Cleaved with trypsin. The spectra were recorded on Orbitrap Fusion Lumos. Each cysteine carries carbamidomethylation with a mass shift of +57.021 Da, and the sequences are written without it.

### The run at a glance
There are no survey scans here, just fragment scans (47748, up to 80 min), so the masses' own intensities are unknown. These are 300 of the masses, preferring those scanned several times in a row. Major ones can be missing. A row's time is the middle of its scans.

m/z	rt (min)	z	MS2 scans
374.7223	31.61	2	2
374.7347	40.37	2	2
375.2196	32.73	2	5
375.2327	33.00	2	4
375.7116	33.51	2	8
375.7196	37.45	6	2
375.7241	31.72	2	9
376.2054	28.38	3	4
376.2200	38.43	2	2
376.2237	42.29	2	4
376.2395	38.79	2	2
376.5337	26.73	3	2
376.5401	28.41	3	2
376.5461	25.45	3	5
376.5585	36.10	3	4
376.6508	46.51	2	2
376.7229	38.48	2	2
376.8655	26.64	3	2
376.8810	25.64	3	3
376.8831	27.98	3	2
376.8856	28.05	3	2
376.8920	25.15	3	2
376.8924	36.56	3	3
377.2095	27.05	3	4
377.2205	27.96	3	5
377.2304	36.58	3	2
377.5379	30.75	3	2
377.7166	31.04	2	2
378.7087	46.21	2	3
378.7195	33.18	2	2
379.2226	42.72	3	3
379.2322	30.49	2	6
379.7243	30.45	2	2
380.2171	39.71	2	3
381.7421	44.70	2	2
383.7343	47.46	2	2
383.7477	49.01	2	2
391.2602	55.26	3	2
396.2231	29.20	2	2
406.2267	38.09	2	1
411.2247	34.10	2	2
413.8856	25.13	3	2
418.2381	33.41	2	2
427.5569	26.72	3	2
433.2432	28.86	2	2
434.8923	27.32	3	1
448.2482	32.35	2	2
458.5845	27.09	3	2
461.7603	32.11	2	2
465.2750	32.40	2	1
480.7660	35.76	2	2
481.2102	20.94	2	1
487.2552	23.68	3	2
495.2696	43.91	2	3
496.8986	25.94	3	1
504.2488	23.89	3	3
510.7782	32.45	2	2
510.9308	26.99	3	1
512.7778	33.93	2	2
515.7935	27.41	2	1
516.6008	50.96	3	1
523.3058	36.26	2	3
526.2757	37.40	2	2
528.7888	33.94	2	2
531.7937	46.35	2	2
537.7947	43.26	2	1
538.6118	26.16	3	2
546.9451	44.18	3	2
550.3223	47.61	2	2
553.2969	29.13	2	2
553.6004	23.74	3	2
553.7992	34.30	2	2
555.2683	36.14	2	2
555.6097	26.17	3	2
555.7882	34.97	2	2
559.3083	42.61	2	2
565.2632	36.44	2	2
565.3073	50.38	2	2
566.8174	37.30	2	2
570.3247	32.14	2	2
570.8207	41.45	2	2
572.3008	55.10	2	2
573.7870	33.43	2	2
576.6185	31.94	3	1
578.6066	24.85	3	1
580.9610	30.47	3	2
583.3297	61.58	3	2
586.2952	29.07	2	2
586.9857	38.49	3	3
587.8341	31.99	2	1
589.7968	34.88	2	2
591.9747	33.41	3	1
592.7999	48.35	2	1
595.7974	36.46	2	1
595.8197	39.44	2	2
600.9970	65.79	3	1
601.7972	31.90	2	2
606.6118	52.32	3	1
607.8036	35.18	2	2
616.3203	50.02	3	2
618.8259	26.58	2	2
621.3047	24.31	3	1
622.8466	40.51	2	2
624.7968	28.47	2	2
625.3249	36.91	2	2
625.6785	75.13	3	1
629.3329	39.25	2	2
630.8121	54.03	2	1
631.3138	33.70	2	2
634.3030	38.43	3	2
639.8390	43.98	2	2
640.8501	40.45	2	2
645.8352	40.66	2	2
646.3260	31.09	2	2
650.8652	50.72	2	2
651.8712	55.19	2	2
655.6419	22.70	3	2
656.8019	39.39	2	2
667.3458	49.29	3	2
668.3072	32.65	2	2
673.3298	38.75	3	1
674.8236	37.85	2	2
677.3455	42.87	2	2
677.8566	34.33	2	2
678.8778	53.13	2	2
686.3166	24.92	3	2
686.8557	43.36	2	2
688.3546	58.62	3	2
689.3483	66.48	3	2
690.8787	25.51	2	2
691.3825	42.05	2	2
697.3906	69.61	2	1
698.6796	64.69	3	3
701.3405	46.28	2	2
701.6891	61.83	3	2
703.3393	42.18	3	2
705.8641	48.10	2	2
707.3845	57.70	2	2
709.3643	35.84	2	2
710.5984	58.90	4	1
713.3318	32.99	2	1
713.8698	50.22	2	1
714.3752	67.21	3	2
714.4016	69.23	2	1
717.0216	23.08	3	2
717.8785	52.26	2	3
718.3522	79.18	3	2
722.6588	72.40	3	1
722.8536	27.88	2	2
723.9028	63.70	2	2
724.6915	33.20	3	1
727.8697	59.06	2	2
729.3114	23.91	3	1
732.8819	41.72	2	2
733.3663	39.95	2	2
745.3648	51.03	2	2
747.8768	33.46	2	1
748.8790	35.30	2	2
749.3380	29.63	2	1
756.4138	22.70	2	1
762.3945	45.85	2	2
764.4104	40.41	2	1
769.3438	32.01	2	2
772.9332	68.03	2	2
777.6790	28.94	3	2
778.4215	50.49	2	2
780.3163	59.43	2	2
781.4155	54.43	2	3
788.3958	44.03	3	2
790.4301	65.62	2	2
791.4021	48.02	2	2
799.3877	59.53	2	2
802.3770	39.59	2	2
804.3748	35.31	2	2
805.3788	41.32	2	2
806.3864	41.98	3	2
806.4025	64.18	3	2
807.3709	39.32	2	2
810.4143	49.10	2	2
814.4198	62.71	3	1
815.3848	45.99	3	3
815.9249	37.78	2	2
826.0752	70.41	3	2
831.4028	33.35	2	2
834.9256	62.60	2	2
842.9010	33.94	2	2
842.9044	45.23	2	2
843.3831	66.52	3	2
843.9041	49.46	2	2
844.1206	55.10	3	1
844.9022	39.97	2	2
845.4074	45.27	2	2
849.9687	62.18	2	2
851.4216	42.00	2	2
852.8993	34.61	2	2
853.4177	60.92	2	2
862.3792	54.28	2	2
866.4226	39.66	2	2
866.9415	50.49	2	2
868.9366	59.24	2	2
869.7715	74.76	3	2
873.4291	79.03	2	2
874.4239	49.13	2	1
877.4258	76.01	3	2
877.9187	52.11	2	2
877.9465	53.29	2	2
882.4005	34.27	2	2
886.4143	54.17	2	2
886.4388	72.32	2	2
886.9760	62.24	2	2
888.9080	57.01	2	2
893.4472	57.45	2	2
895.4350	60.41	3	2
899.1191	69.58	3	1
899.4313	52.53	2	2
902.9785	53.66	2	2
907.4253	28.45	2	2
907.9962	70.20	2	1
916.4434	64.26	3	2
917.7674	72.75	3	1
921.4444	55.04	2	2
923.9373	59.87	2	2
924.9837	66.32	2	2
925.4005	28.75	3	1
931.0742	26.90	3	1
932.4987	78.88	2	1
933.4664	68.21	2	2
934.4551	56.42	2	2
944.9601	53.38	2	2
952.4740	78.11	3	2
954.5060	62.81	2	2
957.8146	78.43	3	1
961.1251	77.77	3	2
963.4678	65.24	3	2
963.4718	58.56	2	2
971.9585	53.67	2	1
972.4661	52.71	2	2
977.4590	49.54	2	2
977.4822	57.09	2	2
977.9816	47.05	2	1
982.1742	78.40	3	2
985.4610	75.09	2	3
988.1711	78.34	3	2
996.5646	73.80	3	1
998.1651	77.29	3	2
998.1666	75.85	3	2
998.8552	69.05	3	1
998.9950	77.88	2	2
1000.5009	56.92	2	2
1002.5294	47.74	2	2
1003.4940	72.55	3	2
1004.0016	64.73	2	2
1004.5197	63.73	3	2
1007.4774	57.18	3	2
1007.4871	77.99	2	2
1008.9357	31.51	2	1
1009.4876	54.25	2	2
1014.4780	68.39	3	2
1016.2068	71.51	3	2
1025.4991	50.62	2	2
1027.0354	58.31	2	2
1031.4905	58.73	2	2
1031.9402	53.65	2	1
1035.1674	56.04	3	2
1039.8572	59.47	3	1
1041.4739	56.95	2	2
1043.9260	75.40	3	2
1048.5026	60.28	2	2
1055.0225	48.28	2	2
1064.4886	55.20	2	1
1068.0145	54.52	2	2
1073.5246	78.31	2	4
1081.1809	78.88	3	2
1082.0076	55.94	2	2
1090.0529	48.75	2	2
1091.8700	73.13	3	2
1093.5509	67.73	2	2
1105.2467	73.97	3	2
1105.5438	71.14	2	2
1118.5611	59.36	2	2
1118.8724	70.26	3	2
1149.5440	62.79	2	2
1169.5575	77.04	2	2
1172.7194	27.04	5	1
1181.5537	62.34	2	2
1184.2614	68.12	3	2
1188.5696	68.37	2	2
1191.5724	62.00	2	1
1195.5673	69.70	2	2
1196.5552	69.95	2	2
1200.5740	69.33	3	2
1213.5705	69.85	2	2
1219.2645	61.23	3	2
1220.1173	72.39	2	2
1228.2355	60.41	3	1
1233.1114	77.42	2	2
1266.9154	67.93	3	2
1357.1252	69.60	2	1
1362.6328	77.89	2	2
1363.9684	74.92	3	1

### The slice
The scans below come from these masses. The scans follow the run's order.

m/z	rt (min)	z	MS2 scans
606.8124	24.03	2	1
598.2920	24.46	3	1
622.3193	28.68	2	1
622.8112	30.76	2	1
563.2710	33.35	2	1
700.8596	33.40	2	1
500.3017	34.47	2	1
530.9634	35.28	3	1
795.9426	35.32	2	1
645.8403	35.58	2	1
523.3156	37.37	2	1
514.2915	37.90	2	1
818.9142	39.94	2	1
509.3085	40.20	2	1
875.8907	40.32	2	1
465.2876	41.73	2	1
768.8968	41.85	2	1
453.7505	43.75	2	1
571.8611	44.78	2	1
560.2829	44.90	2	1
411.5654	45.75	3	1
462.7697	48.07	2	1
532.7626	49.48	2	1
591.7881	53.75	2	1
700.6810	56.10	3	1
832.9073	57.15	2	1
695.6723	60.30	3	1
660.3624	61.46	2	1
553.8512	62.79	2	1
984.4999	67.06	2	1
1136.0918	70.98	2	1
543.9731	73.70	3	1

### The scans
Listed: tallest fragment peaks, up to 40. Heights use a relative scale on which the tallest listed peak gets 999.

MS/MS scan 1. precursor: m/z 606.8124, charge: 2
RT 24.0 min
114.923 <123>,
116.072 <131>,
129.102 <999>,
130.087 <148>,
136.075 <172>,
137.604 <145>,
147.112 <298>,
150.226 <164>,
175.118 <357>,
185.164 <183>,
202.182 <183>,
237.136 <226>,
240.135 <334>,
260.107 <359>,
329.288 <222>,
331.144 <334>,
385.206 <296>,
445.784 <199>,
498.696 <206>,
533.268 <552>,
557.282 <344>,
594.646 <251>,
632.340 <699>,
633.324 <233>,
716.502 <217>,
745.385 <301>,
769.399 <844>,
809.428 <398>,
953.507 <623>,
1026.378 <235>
Candidate sequences:
#1 VCALHVTEGAR - 0.95
Fragment matches: y7 (769.40), y6 (632.34), y9 (953.51), y5 (533.27), b2 (260.11), y1 (175.12), y10++ (557.28), b3 (331.14), y7++ (385.21), internal HV (237.14)

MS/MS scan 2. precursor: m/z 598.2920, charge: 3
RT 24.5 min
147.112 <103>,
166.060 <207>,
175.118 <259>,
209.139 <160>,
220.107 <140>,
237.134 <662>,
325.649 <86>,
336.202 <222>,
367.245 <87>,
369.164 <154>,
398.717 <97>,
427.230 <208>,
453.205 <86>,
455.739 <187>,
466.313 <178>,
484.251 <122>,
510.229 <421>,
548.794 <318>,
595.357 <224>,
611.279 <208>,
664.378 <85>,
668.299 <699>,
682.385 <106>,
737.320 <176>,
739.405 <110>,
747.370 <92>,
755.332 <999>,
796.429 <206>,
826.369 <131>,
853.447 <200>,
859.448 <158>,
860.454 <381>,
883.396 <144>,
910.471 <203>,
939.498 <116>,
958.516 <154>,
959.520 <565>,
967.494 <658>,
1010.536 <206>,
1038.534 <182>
Candidate sequences:
#1 ADAEPAGGRGGFRGGFGGR with an M+1 precursor - 0.35
Fragment matches: y10 (967.49), y1 (175.12), y8++ (427.23), y9 (910.47), y8 (853.45), y9++ (455.74), y10++ (484.25)

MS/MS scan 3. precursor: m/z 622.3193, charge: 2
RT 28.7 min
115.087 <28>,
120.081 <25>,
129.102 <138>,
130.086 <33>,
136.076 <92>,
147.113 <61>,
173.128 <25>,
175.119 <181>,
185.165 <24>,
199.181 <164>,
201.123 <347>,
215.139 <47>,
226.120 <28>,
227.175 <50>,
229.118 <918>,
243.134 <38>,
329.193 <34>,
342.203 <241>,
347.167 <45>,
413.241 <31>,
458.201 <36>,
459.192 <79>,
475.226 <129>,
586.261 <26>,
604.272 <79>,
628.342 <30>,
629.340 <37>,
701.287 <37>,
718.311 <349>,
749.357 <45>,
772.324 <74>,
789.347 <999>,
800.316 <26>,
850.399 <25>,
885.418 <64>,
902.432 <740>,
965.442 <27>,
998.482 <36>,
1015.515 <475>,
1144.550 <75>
Candidate sequences:
#1 VEIIANEQGN[Deamidated]R - 0.98
Fragment matches: y7 (789.35), b2 (229.12), y8 (902.43), y9 (1015.52), y6 (718.31), a2 (201.12), b3 (342.20), y1 (175.12), internal II-CO (199.18), y4 (475.23), y5 (604.27), y10 (1144.55), y7-NH3 (772.32), internal II (227.18), internal EI-CO (215.14), y3 (347.17), internal EI (243.13), y6-NH3 (701.29), y9-NH3 (998.48), y4-NH3 (458.20), y5-H2O (586.26)

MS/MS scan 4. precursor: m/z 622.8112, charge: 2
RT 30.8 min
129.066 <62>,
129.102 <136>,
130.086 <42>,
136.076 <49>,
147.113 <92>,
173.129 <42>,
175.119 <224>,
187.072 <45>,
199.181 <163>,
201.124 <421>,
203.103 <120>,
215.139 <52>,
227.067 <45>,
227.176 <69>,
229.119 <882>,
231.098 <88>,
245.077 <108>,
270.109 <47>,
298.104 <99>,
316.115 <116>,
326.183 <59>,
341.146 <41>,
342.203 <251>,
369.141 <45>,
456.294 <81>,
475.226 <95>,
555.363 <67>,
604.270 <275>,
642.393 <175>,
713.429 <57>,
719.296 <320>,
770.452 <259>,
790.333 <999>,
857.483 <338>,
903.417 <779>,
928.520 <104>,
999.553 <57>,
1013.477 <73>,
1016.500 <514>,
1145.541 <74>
Relative to scan 3, the neutral mass is about 0.98 Da heavier. Recurring here: scan 3's b2, b3, y1, y4 and y5. Moved by the same mass: that scan's y6 to 719.30, y7 to 790.33, y8 to 903.42, y9 to 1016.50, y10 to 1145.54.
Candidate sequences:
#1 VEIIAN[Deamidated]EQGN[Deamidated]R - 0.90
#2 VEIIAN[Deamidated]EQ[Deamidated]GNR - 0.05
Fragment matches under the best match: y7 (790.33), b2 (229.12), y8 (903.42), y9 (1016.50), a2 (201.12), y6 (719.30), y5 (604.27), b3 (342.20), y1 (175.12), internal II-CO (199.18), internal AN[Deamidated]E (316.12), internal N[Deamidated]E (245.08), internal AN[Deamidated]E-H2O (298.10), y4 (475.23), y10 (1145.54), internal II (227.18), internal N[Deamidated]E-H2O (227.07), internal AN[Deamidated] (187.07)

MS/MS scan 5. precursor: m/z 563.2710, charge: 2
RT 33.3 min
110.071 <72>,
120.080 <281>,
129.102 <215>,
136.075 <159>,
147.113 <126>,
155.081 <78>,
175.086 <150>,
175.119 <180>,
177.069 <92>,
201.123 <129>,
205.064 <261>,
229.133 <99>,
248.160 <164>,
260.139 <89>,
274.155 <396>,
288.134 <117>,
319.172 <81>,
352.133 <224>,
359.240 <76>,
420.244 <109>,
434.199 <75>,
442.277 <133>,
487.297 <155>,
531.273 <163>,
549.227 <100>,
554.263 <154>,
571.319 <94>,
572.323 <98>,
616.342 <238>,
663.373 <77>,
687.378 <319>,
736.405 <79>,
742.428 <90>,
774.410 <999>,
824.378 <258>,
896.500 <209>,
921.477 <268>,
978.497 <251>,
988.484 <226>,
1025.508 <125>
Candidate sequences:
#1 M[Oxidation]GFSAEQLAR - 0.95
Fragment matches: y7 (774.41), y6 (687.38), imm. F (120.08), y8 (921.48), b2 (205.06), y9 (978.50), y5 (616.34), b3 (352.13), y1 (175.12), p-CH4SO++ (531.27), y4 (487.30), p-H2O++ (554.26), b3-CH4SO (288.13), a2 (177.07), y3 (359.24)

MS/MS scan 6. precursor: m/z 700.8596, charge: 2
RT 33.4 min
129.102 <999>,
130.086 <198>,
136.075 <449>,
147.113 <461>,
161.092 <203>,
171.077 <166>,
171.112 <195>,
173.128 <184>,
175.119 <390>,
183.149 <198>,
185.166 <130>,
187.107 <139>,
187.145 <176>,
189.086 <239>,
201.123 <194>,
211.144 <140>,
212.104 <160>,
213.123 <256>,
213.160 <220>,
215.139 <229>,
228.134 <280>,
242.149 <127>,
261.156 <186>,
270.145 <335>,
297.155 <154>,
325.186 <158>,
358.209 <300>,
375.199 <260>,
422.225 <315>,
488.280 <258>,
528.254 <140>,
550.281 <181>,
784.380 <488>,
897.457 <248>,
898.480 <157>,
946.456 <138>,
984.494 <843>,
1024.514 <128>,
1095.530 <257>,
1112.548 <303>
Candidate sequences:
#1 TSVQSLSFQSSTK with an M+1 precursor - 0.99
Fragment matches: y1-H2O (129.10), y9 (984.49), y7 (784.38), y1 (147.11), b3-H2O (270.15), y4 (422.23), y10 (1112.55), internal VQ (228.13), y10-NH3 (1095.53), y8 (897.46), b2 (189.09), a2 (161.09), y1-NH3 (130.09), internal SL (201.12), internal SL-CO (173.13), y5 (550.28), b2-H2O (171.08), internal SV (187.11)

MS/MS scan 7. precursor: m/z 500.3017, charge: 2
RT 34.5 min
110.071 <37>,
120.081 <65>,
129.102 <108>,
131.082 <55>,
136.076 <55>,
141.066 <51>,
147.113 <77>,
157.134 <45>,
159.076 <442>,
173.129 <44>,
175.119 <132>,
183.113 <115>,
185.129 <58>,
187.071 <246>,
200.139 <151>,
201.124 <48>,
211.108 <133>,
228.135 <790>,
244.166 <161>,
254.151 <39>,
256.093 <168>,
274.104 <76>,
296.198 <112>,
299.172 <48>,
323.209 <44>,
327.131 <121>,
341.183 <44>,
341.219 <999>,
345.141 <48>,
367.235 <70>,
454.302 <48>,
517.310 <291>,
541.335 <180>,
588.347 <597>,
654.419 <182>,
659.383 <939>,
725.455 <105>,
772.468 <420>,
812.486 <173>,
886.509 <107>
Candidate sequences: no confident match

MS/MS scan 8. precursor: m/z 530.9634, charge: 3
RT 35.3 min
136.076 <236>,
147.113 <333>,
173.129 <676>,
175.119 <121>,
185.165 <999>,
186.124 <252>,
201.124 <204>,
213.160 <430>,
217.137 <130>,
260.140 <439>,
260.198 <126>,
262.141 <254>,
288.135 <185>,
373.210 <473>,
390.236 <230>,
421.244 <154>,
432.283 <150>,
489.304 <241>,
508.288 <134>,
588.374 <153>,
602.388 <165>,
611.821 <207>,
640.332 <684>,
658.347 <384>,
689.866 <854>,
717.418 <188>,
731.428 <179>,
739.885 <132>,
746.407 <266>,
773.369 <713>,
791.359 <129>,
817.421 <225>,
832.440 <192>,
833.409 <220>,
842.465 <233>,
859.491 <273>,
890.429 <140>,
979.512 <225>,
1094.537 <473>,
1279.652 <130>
Candidate sequences:
#1 VLVGKN[Deamidated]FDEVVKDK - 0.98
Fragment matches: a2 (185.17), y12++ (689.87), y11++ (640.33), y3-NH3 (373.21), y9 (1094.54), b2 (213.16), y1 (147.11), y13++ (746.41), y2 (262.14), internal GK (186.12), y4 (489.30), y3 (390.24), y8 (979.51), y10++ (611.82), y7 (832.44), y6 (717.42), y5 (588.37), y11 (1279.65)

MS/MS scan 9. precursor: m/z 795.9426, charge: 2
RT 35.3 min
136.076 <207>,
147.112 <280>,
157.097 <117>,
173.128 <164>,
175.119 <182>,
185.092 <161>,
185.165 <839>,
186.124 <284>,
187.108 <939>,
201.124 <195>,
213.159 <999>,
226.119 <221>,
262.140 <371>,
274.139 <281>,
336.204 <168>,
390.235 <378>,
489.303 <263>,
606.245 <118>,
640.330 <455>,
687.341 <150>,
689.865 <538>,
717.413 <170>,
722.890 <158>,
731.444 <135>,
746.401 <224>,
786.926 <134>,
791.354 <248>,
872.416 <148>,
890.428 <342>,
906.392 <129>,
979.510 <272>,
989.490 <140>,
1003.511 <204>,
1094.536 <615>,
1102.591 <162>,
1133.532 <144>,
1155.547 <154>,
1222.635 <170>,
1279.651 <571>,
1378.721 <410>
The same neutral mass as scan 8, at another charge and at about the same time. The peaks in common include scan 8's y4, y6, y8, y9, y11, y11++, y12++ and y13++.
Candidate sequences:
#1 VLVGKN[Deamidated]FDEVVKDK - 0.99
Fragment matches: b2 (213.16), a2 (185.17), y9 (1094.54), y11 (1279.65), y12++ (689.87), y11++ (640.33), y12 (1378.72), y3 (390.24), y2 (262.14), internal GK (186.12), y1 (147.11), y8 (979.51), y4 (489.30), y13++ (746.40), b9 (1003.51), y6 (717.41), y10 (1222.64), b13++ (722.89), internal VG (157.10)

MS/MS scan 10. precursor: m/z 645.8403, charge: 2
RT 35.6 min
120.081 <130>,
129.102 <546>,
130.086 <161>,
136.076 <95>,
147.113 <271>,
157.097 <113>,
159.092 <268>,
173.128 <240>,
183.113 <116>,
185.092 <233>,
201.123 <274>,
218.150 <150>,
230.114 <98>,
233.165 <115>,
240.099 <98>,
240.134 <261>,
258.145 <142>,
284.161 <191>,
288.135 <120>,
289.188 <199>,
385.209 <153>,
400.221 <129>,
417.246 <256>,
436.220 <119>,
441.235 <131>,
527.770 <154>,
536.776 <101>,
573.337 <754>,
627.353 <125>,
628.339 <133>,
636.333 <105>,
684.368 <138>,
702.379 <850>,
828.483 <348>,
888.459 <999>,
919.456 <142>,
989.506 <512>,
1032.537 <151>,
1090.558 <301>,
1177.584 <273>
Candidate sequences:
#1 LSTGTSRWPSAK - 0.75
Fragment matches: y1-H2O (129.10), y9 (989.51), y10 (1090.56), b2 (201.12), y11 (1177.58), y1 (147.11), imm. W (159.09), a2 (173.13), b3-H2O (284.16), y1-NH3 (130.09), y4-NH3 (385.21), y2 (218.15), b8-H2O++ (436.22), b2-H2O (183.11), y10-H2O++ (536.78)

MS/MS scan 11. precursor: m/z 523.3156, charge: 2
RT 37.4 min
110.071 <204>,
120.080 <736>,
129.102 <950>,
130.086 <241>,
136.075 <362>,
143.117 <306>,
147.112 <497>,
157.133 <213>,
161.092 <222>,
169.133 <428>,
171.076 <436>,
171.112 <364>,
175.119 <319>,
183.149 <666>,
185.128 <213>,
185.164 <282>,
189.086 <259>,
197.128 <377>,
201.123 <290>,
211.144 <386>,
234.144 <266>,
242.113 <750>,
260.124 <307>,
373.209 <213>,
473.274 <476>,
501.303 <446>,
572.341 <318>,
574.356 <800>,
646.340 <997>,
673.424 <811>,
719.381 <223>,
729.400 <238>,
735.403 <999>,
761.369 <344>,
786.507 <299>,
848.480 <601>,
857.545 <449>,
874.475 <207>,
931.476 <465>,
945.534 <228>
Candidate sequences:
#1 STALVGLAVSK - 0.99
Fragment matches: y1-H2O (129.10), y7 (673.42), y6 (574.36), b3-H2O (242.11), y1 (147.11), y9 (857.55), b2-H2O (171.08), b3 (260.12), y8 (786.51), y2 (234.14), b2 (189.09), y1-NH3 (130.09), a2 (161.09), b4 (373.21)

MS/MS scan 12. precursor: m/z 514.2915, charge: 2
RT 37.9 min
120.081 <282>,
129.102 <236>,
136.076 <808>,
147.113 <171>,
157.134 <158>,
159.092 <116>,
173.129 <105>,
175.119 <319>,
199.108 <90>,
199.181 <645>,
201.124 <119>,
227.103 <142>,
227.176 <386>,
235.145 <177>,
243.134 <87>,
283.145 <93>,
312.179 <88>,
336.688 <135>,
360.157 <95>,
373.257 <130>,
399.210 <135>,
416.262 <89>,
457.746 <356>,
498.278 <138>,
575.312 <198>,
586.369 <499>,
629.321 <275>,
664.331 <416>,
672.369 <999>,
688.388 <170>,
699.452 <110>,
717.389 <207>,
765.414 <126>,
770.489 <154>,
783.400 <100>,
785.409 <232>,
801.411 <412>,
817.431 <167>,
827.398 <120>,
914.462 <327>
Candidate sequences: not identified

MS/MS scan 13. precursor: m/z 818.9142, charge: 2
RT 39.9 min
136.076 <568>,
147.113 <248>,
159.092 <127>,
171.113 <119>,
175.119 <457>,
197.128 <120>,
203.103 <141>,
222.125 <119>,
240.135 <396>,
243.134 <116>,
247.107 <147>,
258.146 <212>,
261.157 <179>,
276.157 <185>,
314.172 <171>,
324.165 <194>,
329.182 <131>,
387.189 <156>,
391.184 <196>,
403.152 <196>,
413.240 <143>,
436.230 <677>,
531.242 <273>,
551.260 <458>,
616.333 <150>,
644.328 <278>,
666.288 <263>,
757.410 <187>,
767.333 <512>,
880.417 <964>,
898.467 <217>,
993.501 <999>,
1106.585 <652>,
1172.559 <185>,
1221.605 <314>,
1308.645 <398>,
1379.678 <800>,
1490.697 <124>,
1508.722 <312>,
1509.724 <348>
Candidate sequences:
#1 KEASDIILTDDNFR - 0.99
Fragment matches: y8 (993.50), y7 (880.42), y12 (1379.68), y3 (436.23), y9 (1106.59), y6 (767.33), y4 (551.26), y1 (175.12), y11 (1308.65), b2-H2O (240.14), y13 M+1 (1509.72), y10 (1221.61), y13 (1508.72), b6 (644.33), b5 (531.24), y5 (666.29), b2 (258.15), b7 (757.41), internal ASDI (387.19), a6 (616.33), b3 (329.18)

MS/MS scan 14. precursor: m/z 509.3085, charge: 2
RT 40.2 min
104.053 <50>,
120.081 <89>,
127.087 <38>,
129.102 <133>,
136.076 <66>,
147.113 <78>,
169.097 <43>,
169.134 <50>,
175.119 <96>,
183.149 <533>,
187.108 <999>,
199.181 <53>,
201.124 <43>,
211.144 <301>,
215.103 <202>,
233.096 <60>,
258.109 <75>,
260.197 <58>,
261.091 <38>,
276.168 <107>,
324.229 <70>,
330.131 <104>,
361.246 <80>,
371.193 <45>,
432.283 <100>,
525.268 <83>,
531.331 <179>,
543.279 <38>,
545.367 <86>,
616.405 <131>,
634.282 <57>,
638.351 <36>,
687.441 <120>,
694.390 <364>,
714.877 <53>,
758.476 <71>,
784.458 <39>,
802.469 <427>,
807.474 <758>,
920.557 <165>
Candidate sequences:
#1 PILYSVVAR - 0.99
Fragment matches: internal SV (187.11), y7 (807.47), a2 (183.15), y6 (694.39), b2 (211.14), y5 (531.33), y8 (920.56), y1 (175.12), b3 (324.23), imm. Y (136.08), internal SV-H2O (169.10)

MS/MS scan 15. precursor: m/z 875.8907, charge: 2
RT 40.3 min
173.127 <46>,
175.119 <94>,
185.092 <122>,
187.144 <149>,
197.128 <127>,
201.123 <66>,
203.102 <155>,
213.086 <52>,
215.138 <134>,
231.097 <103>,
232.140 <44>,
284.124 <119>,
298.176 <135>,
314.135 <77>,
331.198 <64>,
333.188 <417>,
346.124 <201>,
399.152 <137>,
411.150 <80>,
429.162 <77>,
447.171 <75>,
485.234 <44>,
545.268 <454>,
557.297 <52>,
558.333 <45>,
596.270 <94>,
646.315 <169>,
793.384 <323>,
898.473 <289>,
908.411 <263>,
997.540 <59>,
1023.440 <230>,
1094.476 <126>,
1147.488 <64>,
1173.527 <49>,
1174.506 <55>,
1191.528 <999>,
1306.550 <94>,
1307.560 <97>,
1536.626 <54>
Candidate sequences:
#1 ITTEDPAN[Deamidated]N[Deamidated]FTPDTGR - 0.99
Fragment matches: y11 (1191.53), y5 (545.27), y3 (333.19), y7 (793.38), y8 (908.41), y9 (1023.44), internal TED (346.12), y6 (646.32), internal TT (203.10), a2 (187.14), internal DPAN[Deamidated] (399.15), b3-H2O (298.18), b2 (215.14), b2-H2O (197.13), y10 (1094.48), internal DP-CO (185.09), internal DPA (284.12), internal TE (231.10), y12 M+1 (1307.56), y11++ (596.27), y12 (1306.55), y1 (175.12), internal TPD (314.14), internal TTED (447.17), y11-NH3 (1174.51), internal DP (213.09), y11-H2O (1173.53), y2 (232.14)

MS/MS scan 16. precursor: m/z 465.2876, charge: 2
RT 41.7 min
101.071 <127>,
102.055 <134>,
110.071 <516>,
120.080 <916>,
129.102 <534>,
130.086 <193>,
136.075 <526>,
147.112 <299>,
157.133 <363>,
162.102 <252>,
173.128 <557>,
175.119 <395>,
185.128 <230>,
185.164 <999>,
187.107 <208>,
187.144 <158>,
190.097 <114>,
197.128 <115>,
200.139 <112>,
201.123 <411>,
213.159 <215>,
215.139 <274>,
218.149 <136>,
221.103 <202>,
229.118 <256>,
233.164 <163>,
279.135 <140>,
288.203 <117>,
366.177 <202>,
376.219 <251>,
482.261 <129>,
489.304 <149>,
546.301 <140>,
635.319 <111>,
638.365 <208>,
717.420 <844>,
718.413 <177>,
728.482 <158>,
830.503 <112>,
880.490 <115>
Candidate sequences:
#1 VIDILSAAK - 0.95
Fragment matches: a2 (185.16), y7 (717.42), y1-H2O (129.10), y2-NH3 (201.12), y1 (147.11), y4 (376.22), b2 (213.16), y1-NH3 (130.09), y5 (489.30), y2 (218.15), y2-H2O (200.14), y8 (830.50)

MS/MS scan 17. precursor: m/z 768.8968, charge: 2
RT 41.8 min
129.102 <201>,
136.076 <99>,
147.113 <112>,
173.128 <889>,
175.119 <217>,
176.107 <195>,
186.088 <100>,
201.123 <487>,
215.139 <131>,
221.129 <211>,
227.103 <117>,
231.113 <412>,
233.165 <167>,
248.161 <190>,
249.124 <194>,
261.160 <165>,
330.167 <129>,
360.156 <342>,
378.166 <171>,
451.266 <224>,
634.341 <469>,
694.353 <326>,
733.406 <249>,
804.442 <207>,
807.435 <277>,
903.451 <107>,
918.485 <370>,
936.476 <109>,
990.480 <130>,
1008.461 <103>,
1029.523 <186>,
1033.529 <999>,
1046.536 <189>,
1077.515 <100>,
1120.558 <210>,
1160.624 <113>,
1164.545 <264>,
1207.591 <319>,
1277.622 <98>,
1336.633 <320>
Candidate sequences:
#1 FTELQNAVGSEITK - 0.99
Fragment matches: y6 (634.34), b2-H2O (231.11), y9 (918.49), b3-H2O (360.16), y7 (733.41), a2 (221.13), y8 (804.44), y1-H2O (129.10), b2 (249.12), y2 (248.16), y10 (1046.54), y10-NH3 (1029.52), b3 (378.17), internal SEI (330.17), y1 (147.11), b8 (903.45)

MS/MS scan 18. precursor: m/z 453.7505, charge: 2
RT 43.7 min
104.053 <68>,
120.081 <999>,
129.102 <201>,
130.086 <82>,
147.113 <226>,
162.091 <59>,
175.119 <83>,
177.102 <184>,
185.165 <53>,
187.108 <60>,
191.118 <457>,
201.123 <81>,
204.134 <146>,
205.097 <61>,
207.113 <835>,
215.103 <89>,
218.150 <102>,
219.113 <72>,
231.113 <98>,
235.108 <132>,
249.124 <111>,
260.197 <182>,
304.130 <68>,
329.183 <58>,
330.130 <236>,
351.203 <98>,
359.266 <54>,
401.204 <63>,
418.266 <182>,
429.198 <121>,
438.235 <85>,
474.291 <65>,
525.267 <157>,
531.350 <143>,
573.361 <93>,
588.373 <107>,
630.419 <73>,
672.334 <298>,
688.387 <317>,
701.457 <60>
Candidate sequences:
#1 AFDVDVLK - 0.95
Fragment matches: imm. F (120.08), a2 (191.12), y6 (688.39), internal DVD (330.13), y1 (147.11), y1-H2O (129.10), y2 (260.20), internal DVDV (429.20), y5 (573.36), y1-NH3 (130.09), b2 (219.11), y4 (474.29), y3 (359.27)

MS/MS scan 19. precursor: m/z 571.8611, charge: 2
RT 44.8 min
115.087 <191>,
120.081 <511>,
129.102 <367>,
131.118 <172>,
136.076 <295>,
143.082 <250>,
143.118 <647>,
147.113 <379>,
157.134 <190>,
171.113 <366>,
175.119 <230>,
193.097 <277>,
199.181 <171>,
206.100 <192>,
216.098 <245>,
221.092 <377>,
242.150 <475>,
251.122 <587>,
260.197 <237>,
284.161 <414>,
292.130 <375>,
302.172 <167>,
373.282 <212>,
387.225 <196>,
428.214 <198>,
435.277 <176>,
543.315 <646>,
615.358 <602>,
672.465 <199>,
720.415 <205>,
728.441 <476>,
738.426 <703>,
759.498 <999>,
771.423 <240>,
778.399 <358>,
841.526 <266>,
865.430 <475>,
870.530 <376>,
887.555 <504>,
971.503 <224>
Candidate sequences:
#1 AALQSSLVILK - 0.99
Fragment matches: y7 (759.50), y8 (887.56), y1 (147.11), y8-NH3 (870.53), y1-H2O (129.10), b2 (143.08), y2 (260.20), y3 (373.28), y6 (672.47), internal SSLV (387.23), a2 (115.09), y8-H2O++ (435.28)
Probable second peptide in the scan: STLLIAGLQAR/2 at m/z 571.85, with y1 (175.12), b3 (302.17), y6 (615.36), y7 (728.44), y8 (841.53)

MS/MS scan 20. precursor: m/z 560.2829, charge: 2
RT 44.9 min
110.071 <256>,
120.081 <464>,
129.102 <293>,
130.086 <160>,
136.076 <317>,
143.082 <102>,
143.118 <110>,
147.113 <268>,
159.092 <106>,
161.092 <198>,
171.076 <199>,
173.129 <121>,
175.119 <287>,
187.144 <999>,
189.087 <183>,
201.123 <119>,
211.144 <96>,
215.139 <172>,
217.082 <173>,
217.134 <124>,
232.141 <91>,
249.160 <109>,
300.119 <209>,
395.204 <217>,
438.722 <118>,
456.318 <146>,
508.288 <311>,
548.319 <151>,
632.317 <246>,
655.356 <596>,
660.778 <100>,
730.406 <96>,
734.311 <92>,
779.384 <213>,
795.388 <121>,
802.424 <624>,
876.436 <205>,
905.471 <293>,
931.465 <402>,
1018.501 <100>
Candidate sequences:
#1 TSEFFIYGR - 0.90
Fragment matches: y6 (802.42), y5 (655.36), imm. F (120.08), y7 (931.47), imm. Y (136.08), y4 (508.29), y1 (175.12), y3 (395.20), b3-H2O (300.12), b2-H2O (171.08), a2 (161.09), b2 (189.09), internal SE (217.08), y8 (1018.50), y2 (232.14)

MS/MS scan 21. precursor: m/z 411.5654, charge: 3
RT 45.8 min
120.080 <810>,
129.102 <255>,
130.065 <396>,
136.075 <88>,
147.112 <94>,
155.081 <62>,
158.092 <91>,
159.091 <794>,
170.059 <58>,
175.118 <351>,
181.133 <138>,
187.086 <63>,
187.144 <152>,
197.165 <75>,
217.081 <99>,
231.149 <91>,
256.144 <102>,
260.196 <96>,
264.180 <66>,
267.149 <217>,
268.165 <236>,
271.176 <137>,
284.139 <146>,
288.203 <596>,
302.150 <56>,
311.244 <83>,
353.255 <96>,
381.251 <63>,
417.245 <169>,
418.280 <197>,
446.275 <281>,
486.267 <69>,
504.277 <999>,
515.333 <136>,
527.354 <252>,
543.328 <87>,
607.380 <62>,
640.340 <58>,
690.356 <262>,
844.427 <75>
Candidate sequences:
#1 KIGFPWSEIR - 0.99
Fragment matches: y4 (504.28), imm. F (120.08), imm. W (159.09), y2 (288.20), y1 (175.12), b4 (446.28), y5 (690.36), a4 (418.28), y3 (417.25), internal PW (284.14), y2-NH3 (271.18), a5 (515.33), internal PW-CO (256.14), internal SE (217.08), y1-NH3 (158.09), b5 (543.33), y4-H2O (486.27), internal GFP (302.15)

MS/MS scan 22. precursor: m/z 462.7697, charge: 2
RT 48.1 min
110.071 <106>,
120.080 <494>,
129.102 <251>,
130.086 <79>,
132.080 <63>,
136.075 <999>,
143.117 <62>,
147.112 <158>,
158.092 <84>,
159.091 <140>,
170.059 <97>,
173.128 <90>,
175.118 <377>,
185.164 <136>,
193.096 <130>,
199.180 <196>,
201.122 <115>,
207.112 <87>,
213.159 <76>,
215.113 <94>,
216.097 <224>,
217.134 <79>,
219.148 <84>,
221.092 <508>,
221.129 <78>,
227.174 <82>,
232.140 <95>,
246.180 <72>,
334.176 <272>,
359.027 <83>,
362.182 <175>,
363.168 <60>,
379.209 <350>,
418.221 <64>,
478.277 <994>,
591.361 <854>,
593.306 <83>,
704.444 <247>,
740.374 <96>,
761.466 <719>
Candidate sequences:
#1 YGLIVFGR - 0.99
Fragment matches: imm. Y (136.08), y4 (478.28), y5 (591.36), y7 (761.47), b2 (221.09), imm. F (120.08), y1 (175.12), y3 (379.21), b3 (334.18), y6 (704.44), internal LI-CO (199.18), y3-NH3 (362.18), internal IV-CO (185.16), a2 (193.10), y2 (232.14), y2-NH3 (215.11), y1-NH3 (158.09), internal LI (227.17), internal IV (213.16)

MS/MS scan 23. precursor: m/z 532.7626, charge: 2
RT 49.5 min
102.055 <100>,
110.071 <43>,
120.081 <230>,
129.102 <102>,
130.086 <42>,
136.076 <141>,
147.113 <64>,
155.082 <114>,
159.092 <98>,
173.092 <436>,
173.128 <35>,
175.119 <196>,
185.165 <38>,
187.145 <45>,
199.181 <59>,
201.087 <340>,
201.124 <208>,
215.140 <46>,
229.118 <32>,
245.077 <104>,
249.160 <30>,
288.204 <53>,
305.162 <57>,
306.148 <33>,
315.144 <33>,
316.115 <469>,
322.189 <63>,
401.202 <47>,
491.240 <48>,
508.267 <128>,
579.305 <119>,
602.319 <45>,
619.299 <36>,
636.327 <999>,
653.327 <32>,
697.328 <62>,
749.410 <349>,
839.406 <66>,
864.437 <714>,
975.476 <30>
Candidate sequences:
#1 AEDIGAWFR - 0.99
Fragment matches: y5 (636.33), y7 (864.44), b3 (316.12), a2 (173.09), y6 (749.41), b2 (201.09), imm. F (120.08), internal DI-CO (201.12), y1 (175.12), y3 (508.27), y4 (579.31), internal ED (245.08), imm. E (102.06), imm. W (159.09), y2 (322.19), y2-NH3 (305.16), y3-NH3 (491.24), y5-NH3 (619.30), internal GAW (315.14), internal DI (229.12), y8-H2O (975.48)

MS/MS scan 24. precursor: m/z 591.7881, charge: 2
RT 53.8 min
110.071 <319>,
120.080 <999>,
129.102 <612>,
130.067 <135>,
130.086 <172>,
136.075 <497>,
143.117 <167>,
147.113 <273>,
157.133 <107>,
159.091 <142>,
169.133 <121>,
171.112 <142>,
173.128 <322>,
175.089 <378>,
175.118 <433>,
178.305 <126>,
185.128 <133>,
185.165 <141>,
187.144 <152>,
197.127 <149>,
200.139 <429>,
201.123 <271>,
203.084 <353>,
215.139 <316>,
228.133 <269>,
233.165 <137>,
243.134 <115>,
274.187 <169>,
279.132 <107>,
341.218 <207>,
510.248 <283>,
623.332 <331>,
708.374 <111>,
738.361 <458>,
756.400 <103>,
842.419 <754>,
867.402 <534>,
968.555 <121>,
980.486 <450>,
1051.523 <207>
Candidate sequences:
#1 MALEDIGMFR - 0.99
Fragment matches: imm. F (120.08), y7 (867.40), y6 (738.36), y8 (980.49), y1 (175.12), a2 (175.09), b2 (203.08), y5 (623.33), y4 (510.25), y9 (1051.52)

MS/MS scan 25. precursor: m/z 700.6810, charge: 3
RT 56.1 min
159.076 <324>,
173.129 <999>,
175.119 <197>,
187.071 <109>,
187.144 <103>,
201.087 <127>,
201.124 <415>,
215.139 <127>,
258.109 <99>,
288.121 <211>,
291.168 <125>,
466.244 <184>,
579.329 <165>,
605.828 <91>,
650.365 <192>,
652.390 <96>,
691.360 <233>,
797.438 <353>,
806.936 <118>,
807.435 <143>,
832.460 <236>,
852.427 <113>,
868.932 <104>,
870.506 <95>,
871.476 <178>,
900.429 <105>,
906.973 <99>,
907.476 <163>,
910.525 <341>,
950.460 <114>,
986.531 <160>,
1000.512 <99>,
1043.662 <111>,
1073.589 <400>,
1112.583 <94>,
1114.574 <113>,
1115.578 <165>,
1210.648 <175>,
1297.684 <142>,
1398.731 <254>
Candidate sequences:
#1 TGEAETITSHYLFALGAYR - 0.90
Fragment matches: y9 (1073.59), y7 (797.44), y8 (910.53), b2 (159.08), y12 (1398.73), y12-NH3++ (691.36), b3 (288.12), y1 (175.12), y6 (650.37), y4 (466.24), y10 (1210.65), y5 (579.33), y16++ M+1 (907.48), y14++ M+1 (807.44), y11 (1297.68), internal EA (201.09), internal TI (215.14), y14++ (806.94), internal GE (187.07), internal TI-CO (187.14), y16++ (906.97), internal GEA (258.11), y10++ (605.83)

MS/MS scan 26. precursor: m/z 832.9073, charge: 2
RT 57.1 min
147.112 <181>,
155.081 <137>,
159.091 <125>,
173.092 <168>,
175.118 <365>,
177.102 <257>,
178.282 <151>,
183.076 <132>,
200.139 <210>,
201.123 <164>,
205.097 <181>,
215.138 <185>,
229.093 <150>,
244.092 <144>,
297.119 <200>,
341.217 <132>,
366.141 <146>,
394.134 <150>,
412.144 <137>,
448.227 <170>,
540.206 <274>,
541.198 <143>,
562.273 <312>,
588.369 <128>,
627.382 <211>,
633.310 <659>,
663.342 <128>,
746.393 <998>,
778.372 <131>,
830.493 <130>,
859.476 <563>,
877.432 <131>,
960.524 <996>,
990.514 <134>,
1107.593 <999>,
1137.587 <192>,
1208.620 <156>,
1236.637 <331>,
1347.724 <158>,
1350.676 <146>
Candidate sequences:
#1 EANNEFTILANSWR - 0.99
Fragment matches: y9 (1107.59), y6 (746.39), y8 (960.52), y5 (633.31), y7 (859.48), y1 (175.12), y10 (1236.64), y4 (562.27), b5-H2O (540.21), b3-H2O (297.12), internal TI (215.14), y3 (448.23), a2 (173.09), internal NN (229.09), y11 (1350.68), internal NE (244.09), b4-NH3 (412.14), b2-H2O (183.08), imm. W (159.09)

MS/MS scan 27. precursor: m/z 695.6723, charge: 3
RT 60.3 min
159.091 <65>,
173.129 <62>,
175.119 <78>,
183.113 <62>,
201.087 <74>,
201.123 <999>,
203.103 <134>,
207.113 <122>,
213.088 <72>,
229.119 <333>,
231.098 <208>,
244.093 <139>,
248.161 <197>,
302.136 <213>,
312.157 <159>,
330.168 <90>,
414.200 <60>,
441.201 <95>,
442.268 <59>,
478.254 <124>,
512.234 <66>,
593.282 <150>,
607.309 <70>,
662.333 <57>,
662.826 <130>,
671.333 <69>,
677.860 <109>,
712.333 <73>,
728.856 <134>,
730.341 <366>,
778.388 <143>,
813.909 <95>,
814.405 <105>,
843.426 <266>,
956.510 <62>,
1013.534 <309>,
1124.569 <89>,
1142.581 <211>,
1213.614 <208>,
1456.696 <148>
Candidate sequences:
#1 DLTEAVN[Deamidated]QAEGIIHDTETK - 0.95
Fragment matches: a2 (201.12), y6 (730.34), b2 (229.12), y9 (1013.53), y7 (843.43), internal TEA (302.14), y10 (1142.58), y11 (1213.61), internal TE (231.10), y2 (248.16), b3-H2O (312.16), y5 (593.28), y13 (1456.70), y14++ (778.39), internal N[Deamidated]Q (244.09), y13++ (728.86), internal TE-CO (203.10), y12-NH3++ (662.83), y4 (478.25), y15++ M+1 (814.41), b4-H2O (441.20), y15++ (813.91), b3 (330.17), y10-H2O (1124.57), internal EA (201.09), y6-H2O (712.33), internal TE-H2O (213.09), y11++ (607.31), y12++ (671.33), b5-H2O (512.23), y8 (956.51), internal AVN[Deamidated]Q (414.20), y12-H2O++ (662.33)

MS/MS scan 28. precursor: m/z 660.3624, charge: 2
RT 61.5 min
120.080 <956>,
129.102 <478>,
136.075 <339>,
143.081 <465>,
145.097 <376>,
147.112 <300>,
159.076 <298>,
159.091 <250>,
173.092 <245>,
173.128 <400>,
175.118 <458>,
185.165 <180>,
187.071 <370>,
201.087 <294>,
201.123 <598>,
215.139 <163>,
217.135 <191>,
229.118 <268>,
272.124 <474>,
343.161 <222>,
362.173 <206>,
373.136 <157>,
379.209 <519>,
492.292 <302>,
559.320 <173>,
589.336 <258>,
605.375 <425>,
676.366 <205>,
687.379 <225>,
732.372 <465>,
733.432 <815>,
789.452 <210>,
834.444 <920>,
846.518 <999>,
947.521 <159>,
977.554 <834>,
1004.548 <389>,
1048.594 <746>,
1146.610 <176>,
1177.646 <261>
Candidate sequences:
#1 AAEAMLQLIGFR - 0.99
Fragment matches: y7 (846.52), imm. F (120.08), y8 (977.55), y6 (733.43), y9 (1048.59), y3 (379.21), b3 (272.12), b2 (143.08), y1 (175.12), y5 (605.38), y4 (492.29), internal AE (201.09), y10 (1177.65), internal AE-CO (173.09), b4 (343.16)

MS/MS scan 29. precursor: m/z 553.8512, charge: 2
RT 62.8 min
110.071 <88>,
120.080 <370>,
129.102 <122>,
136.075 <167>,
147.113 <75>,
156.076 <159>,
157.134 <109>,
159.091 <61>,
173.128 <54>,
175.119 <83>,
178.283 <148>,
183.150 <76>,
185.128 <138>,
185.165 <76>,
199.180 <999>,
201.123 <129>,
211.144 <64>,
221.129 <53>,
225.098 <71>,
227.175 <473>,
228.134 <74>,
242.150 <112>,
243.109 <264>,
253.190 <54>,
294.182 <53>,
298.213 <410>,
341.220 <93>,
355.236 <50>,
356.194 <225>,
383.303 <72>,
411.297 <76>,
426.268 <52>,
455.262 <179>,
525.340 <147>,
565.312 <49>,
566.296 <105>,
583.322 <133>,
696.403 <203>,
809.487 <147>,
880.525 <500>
Candidate sequences:
#1 LIALLQVLSH - 0.99
Fragment matches: a2 (199.18), y8 (880.53), b2 (227.18), b3 (298.21), y2 (243.11), y3 (356.19), y6 (696.40), y4 (455.26), y1 (156.08), y7 (809.49), internal IA (185.13), y5 (583.32), internal LS (201.12), internal LQ (242.15), internal IA-CO (157.13), y5-NH3 (566.30), internal LQV (341.22), imm. H (110.07), b4 (411.30), internal QV (228.13), a4 (383.30), y2-H2O (225.10), internal LS-CO (173.13), internal ALLQ (426.27), internal LLQ (355.24), y5-H2O (565.31)

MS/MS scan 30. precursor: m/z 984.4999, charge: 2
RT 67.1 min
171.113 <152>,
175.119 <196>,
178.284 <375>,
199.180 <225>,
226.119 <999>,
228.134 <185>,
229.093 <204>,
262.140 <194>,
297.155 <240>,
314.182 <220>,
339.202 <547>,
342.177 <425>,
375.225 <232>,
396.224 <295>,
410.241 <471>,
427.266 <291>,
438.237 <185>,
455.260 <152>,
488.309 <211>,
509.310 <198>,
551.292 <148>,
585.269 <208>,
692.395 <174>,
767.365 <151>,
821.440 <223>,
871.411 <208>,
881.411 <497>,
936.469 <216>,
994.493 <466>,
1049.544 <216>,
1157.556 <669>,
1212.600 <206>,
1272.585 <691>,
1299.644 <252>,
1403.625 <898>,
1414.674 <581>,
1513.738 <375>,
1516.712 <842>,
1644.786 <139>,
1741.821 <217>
Candidate sequences:
#1 LGGNLVDSYLDEGFLLDK - 0.99
Fragment matches: y12 (1414.67), b4 (342.18), y13 (1513.74), a5 (427.27), y11 (1299.64), y3 (375.23), y7 (821.44), a4 (314.18), y8 (936.47), y9 (1049.54), y4 (488.31), internal GGN (229.09), y2 (262.14), b3 (228.13), b5-NH3 (438.24), y6 (692.40), b5 (455.26), b2 (171.11)

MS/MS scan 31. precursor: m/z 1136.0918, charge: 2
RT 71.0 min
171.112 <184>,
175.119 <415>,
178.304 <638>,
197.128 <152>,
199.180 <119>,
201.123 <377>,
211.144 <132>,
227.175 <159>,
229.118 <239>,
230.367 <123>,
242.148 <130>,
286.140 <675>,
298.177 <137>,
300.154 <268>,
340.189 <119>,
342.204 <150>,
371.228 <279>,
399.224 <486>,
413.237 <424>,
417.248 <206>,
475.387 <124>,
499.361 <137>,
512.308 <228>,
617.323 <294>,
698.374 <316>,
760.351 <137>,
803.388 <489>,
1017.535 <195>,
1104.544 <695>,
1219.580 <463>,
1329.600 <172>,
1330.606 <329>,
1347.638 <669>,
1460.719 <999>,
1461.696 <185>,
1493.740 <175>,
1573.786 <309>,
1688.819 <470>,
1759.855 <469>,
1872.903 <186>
Candidate sequences:
#1 AVDILADIIQN[Deamidated]STLGEAEIER - 0.99
Fragment matches: y13 (1460.72), y10 (1104.54), b3 (286.14), y12 (1347.64), y7 (803.39), b4 (399.22), y15 (1688.82), y16 (1759.86), y11 (1219.58), internal DILA (413.24), y1 (175.12), internal DI-CO (201.12), y12-NH3 (1330.61), b7 (698.37), y5 (617.32), a4 (371.23), internal LAD (300.15), internal DI (229.12), b5 (512.31), y3 (417.25), b2 (171.11), internal IL (227.18), internal DIL (342.20), internal IQ (242.15), internal IL-CO (199.18)

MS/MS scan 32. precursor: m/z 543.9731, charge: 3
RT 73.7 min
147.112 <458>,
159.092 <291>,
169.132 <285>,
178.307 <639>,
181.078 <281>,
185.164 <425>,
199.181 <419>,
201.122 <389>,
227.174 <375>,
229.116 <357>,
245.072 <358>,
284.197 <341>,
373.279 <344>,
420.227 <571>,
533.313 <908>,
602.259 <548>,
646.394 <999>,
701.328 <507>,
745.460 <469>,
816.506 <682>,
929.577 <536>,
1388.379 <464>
Candidate sequences:
#1 MGGLNEVLAVLLMAAK - 0.99
Fragment matches: y6 (646.39), y5 (533.31), y8 (816.51), y4 (420.23), b6 (602.26), y9 (929.58), b7 (701.33), y7 (745.46), y1 (147.11), internal LL-CO (199.18), y2-NH3 (201.12), internal LL (227.17), internal EV (229.12), internal VLA (284.20)

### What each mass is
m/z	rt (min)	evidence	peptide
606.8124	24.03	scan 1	VCALHVTEGAR
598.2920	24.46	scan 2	ADAEPAGGRGGFRGGFGGR with an M+1 precursor (only a guess)
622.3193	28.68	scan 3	VEIIANEQGN[Deamidated]R
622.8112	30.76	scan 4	VEIIAN[Deamidated]EQGN[Deamidated]R (site uncertain)
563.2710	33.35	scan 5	M[Oxidation]GFSAEQLAR
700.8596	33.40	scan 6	TSVQSLSFQSSTK with an M+1 precursor
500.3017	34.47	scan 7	unlabelled
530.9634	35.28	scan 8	VLVGKN[Deamidated]FDEVVKDK
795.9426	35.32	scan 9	VLVGKN[Deamidated]FDEVVKDK
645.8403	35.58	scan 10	LSTGTSRWPSAK (uncertain)
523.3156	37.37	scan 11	STALVGLAVSK
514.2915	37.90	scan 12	unlabelled
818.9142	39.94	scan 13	KEASDIILTDDNFR
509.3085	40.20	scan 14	PILYSVVAR
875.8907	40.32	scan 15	ITTEDPAN[Deamidated]N[Deamidated]FTPDTGR
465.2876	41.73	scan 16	VIDILSAAK
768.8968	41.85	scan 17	FTELQNAVGSEITK
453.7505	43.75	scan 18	AFDVDVLK
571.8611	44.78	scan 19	AALQSSLVILK
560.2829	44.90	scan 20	TSEFFIYGR
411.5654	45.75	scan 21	KIGFPWSEIR
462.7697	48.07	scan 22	YGLIVFGR
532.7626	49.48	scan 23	AEDIGAWFR
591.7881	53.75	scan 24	MALEDIGMFR
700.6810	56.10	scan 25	TGEAETITSHYLFALGAYR
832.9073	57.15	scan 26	EANNEFTILANSWR
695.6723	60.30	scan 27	DLTEAVN[Deamidated]QAEGIIHDTETK
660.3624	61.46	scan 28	AAEAMLQLIGFR
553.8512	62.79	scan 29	LIALLQVLSH
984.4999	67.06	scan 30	LGGNLVDSYLDEGFLLDK
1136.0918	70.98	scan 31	AVDILADIIQN[Deamidated]STLGEAEIER
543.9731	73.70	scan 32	MGGLNEVLAVLLMAAK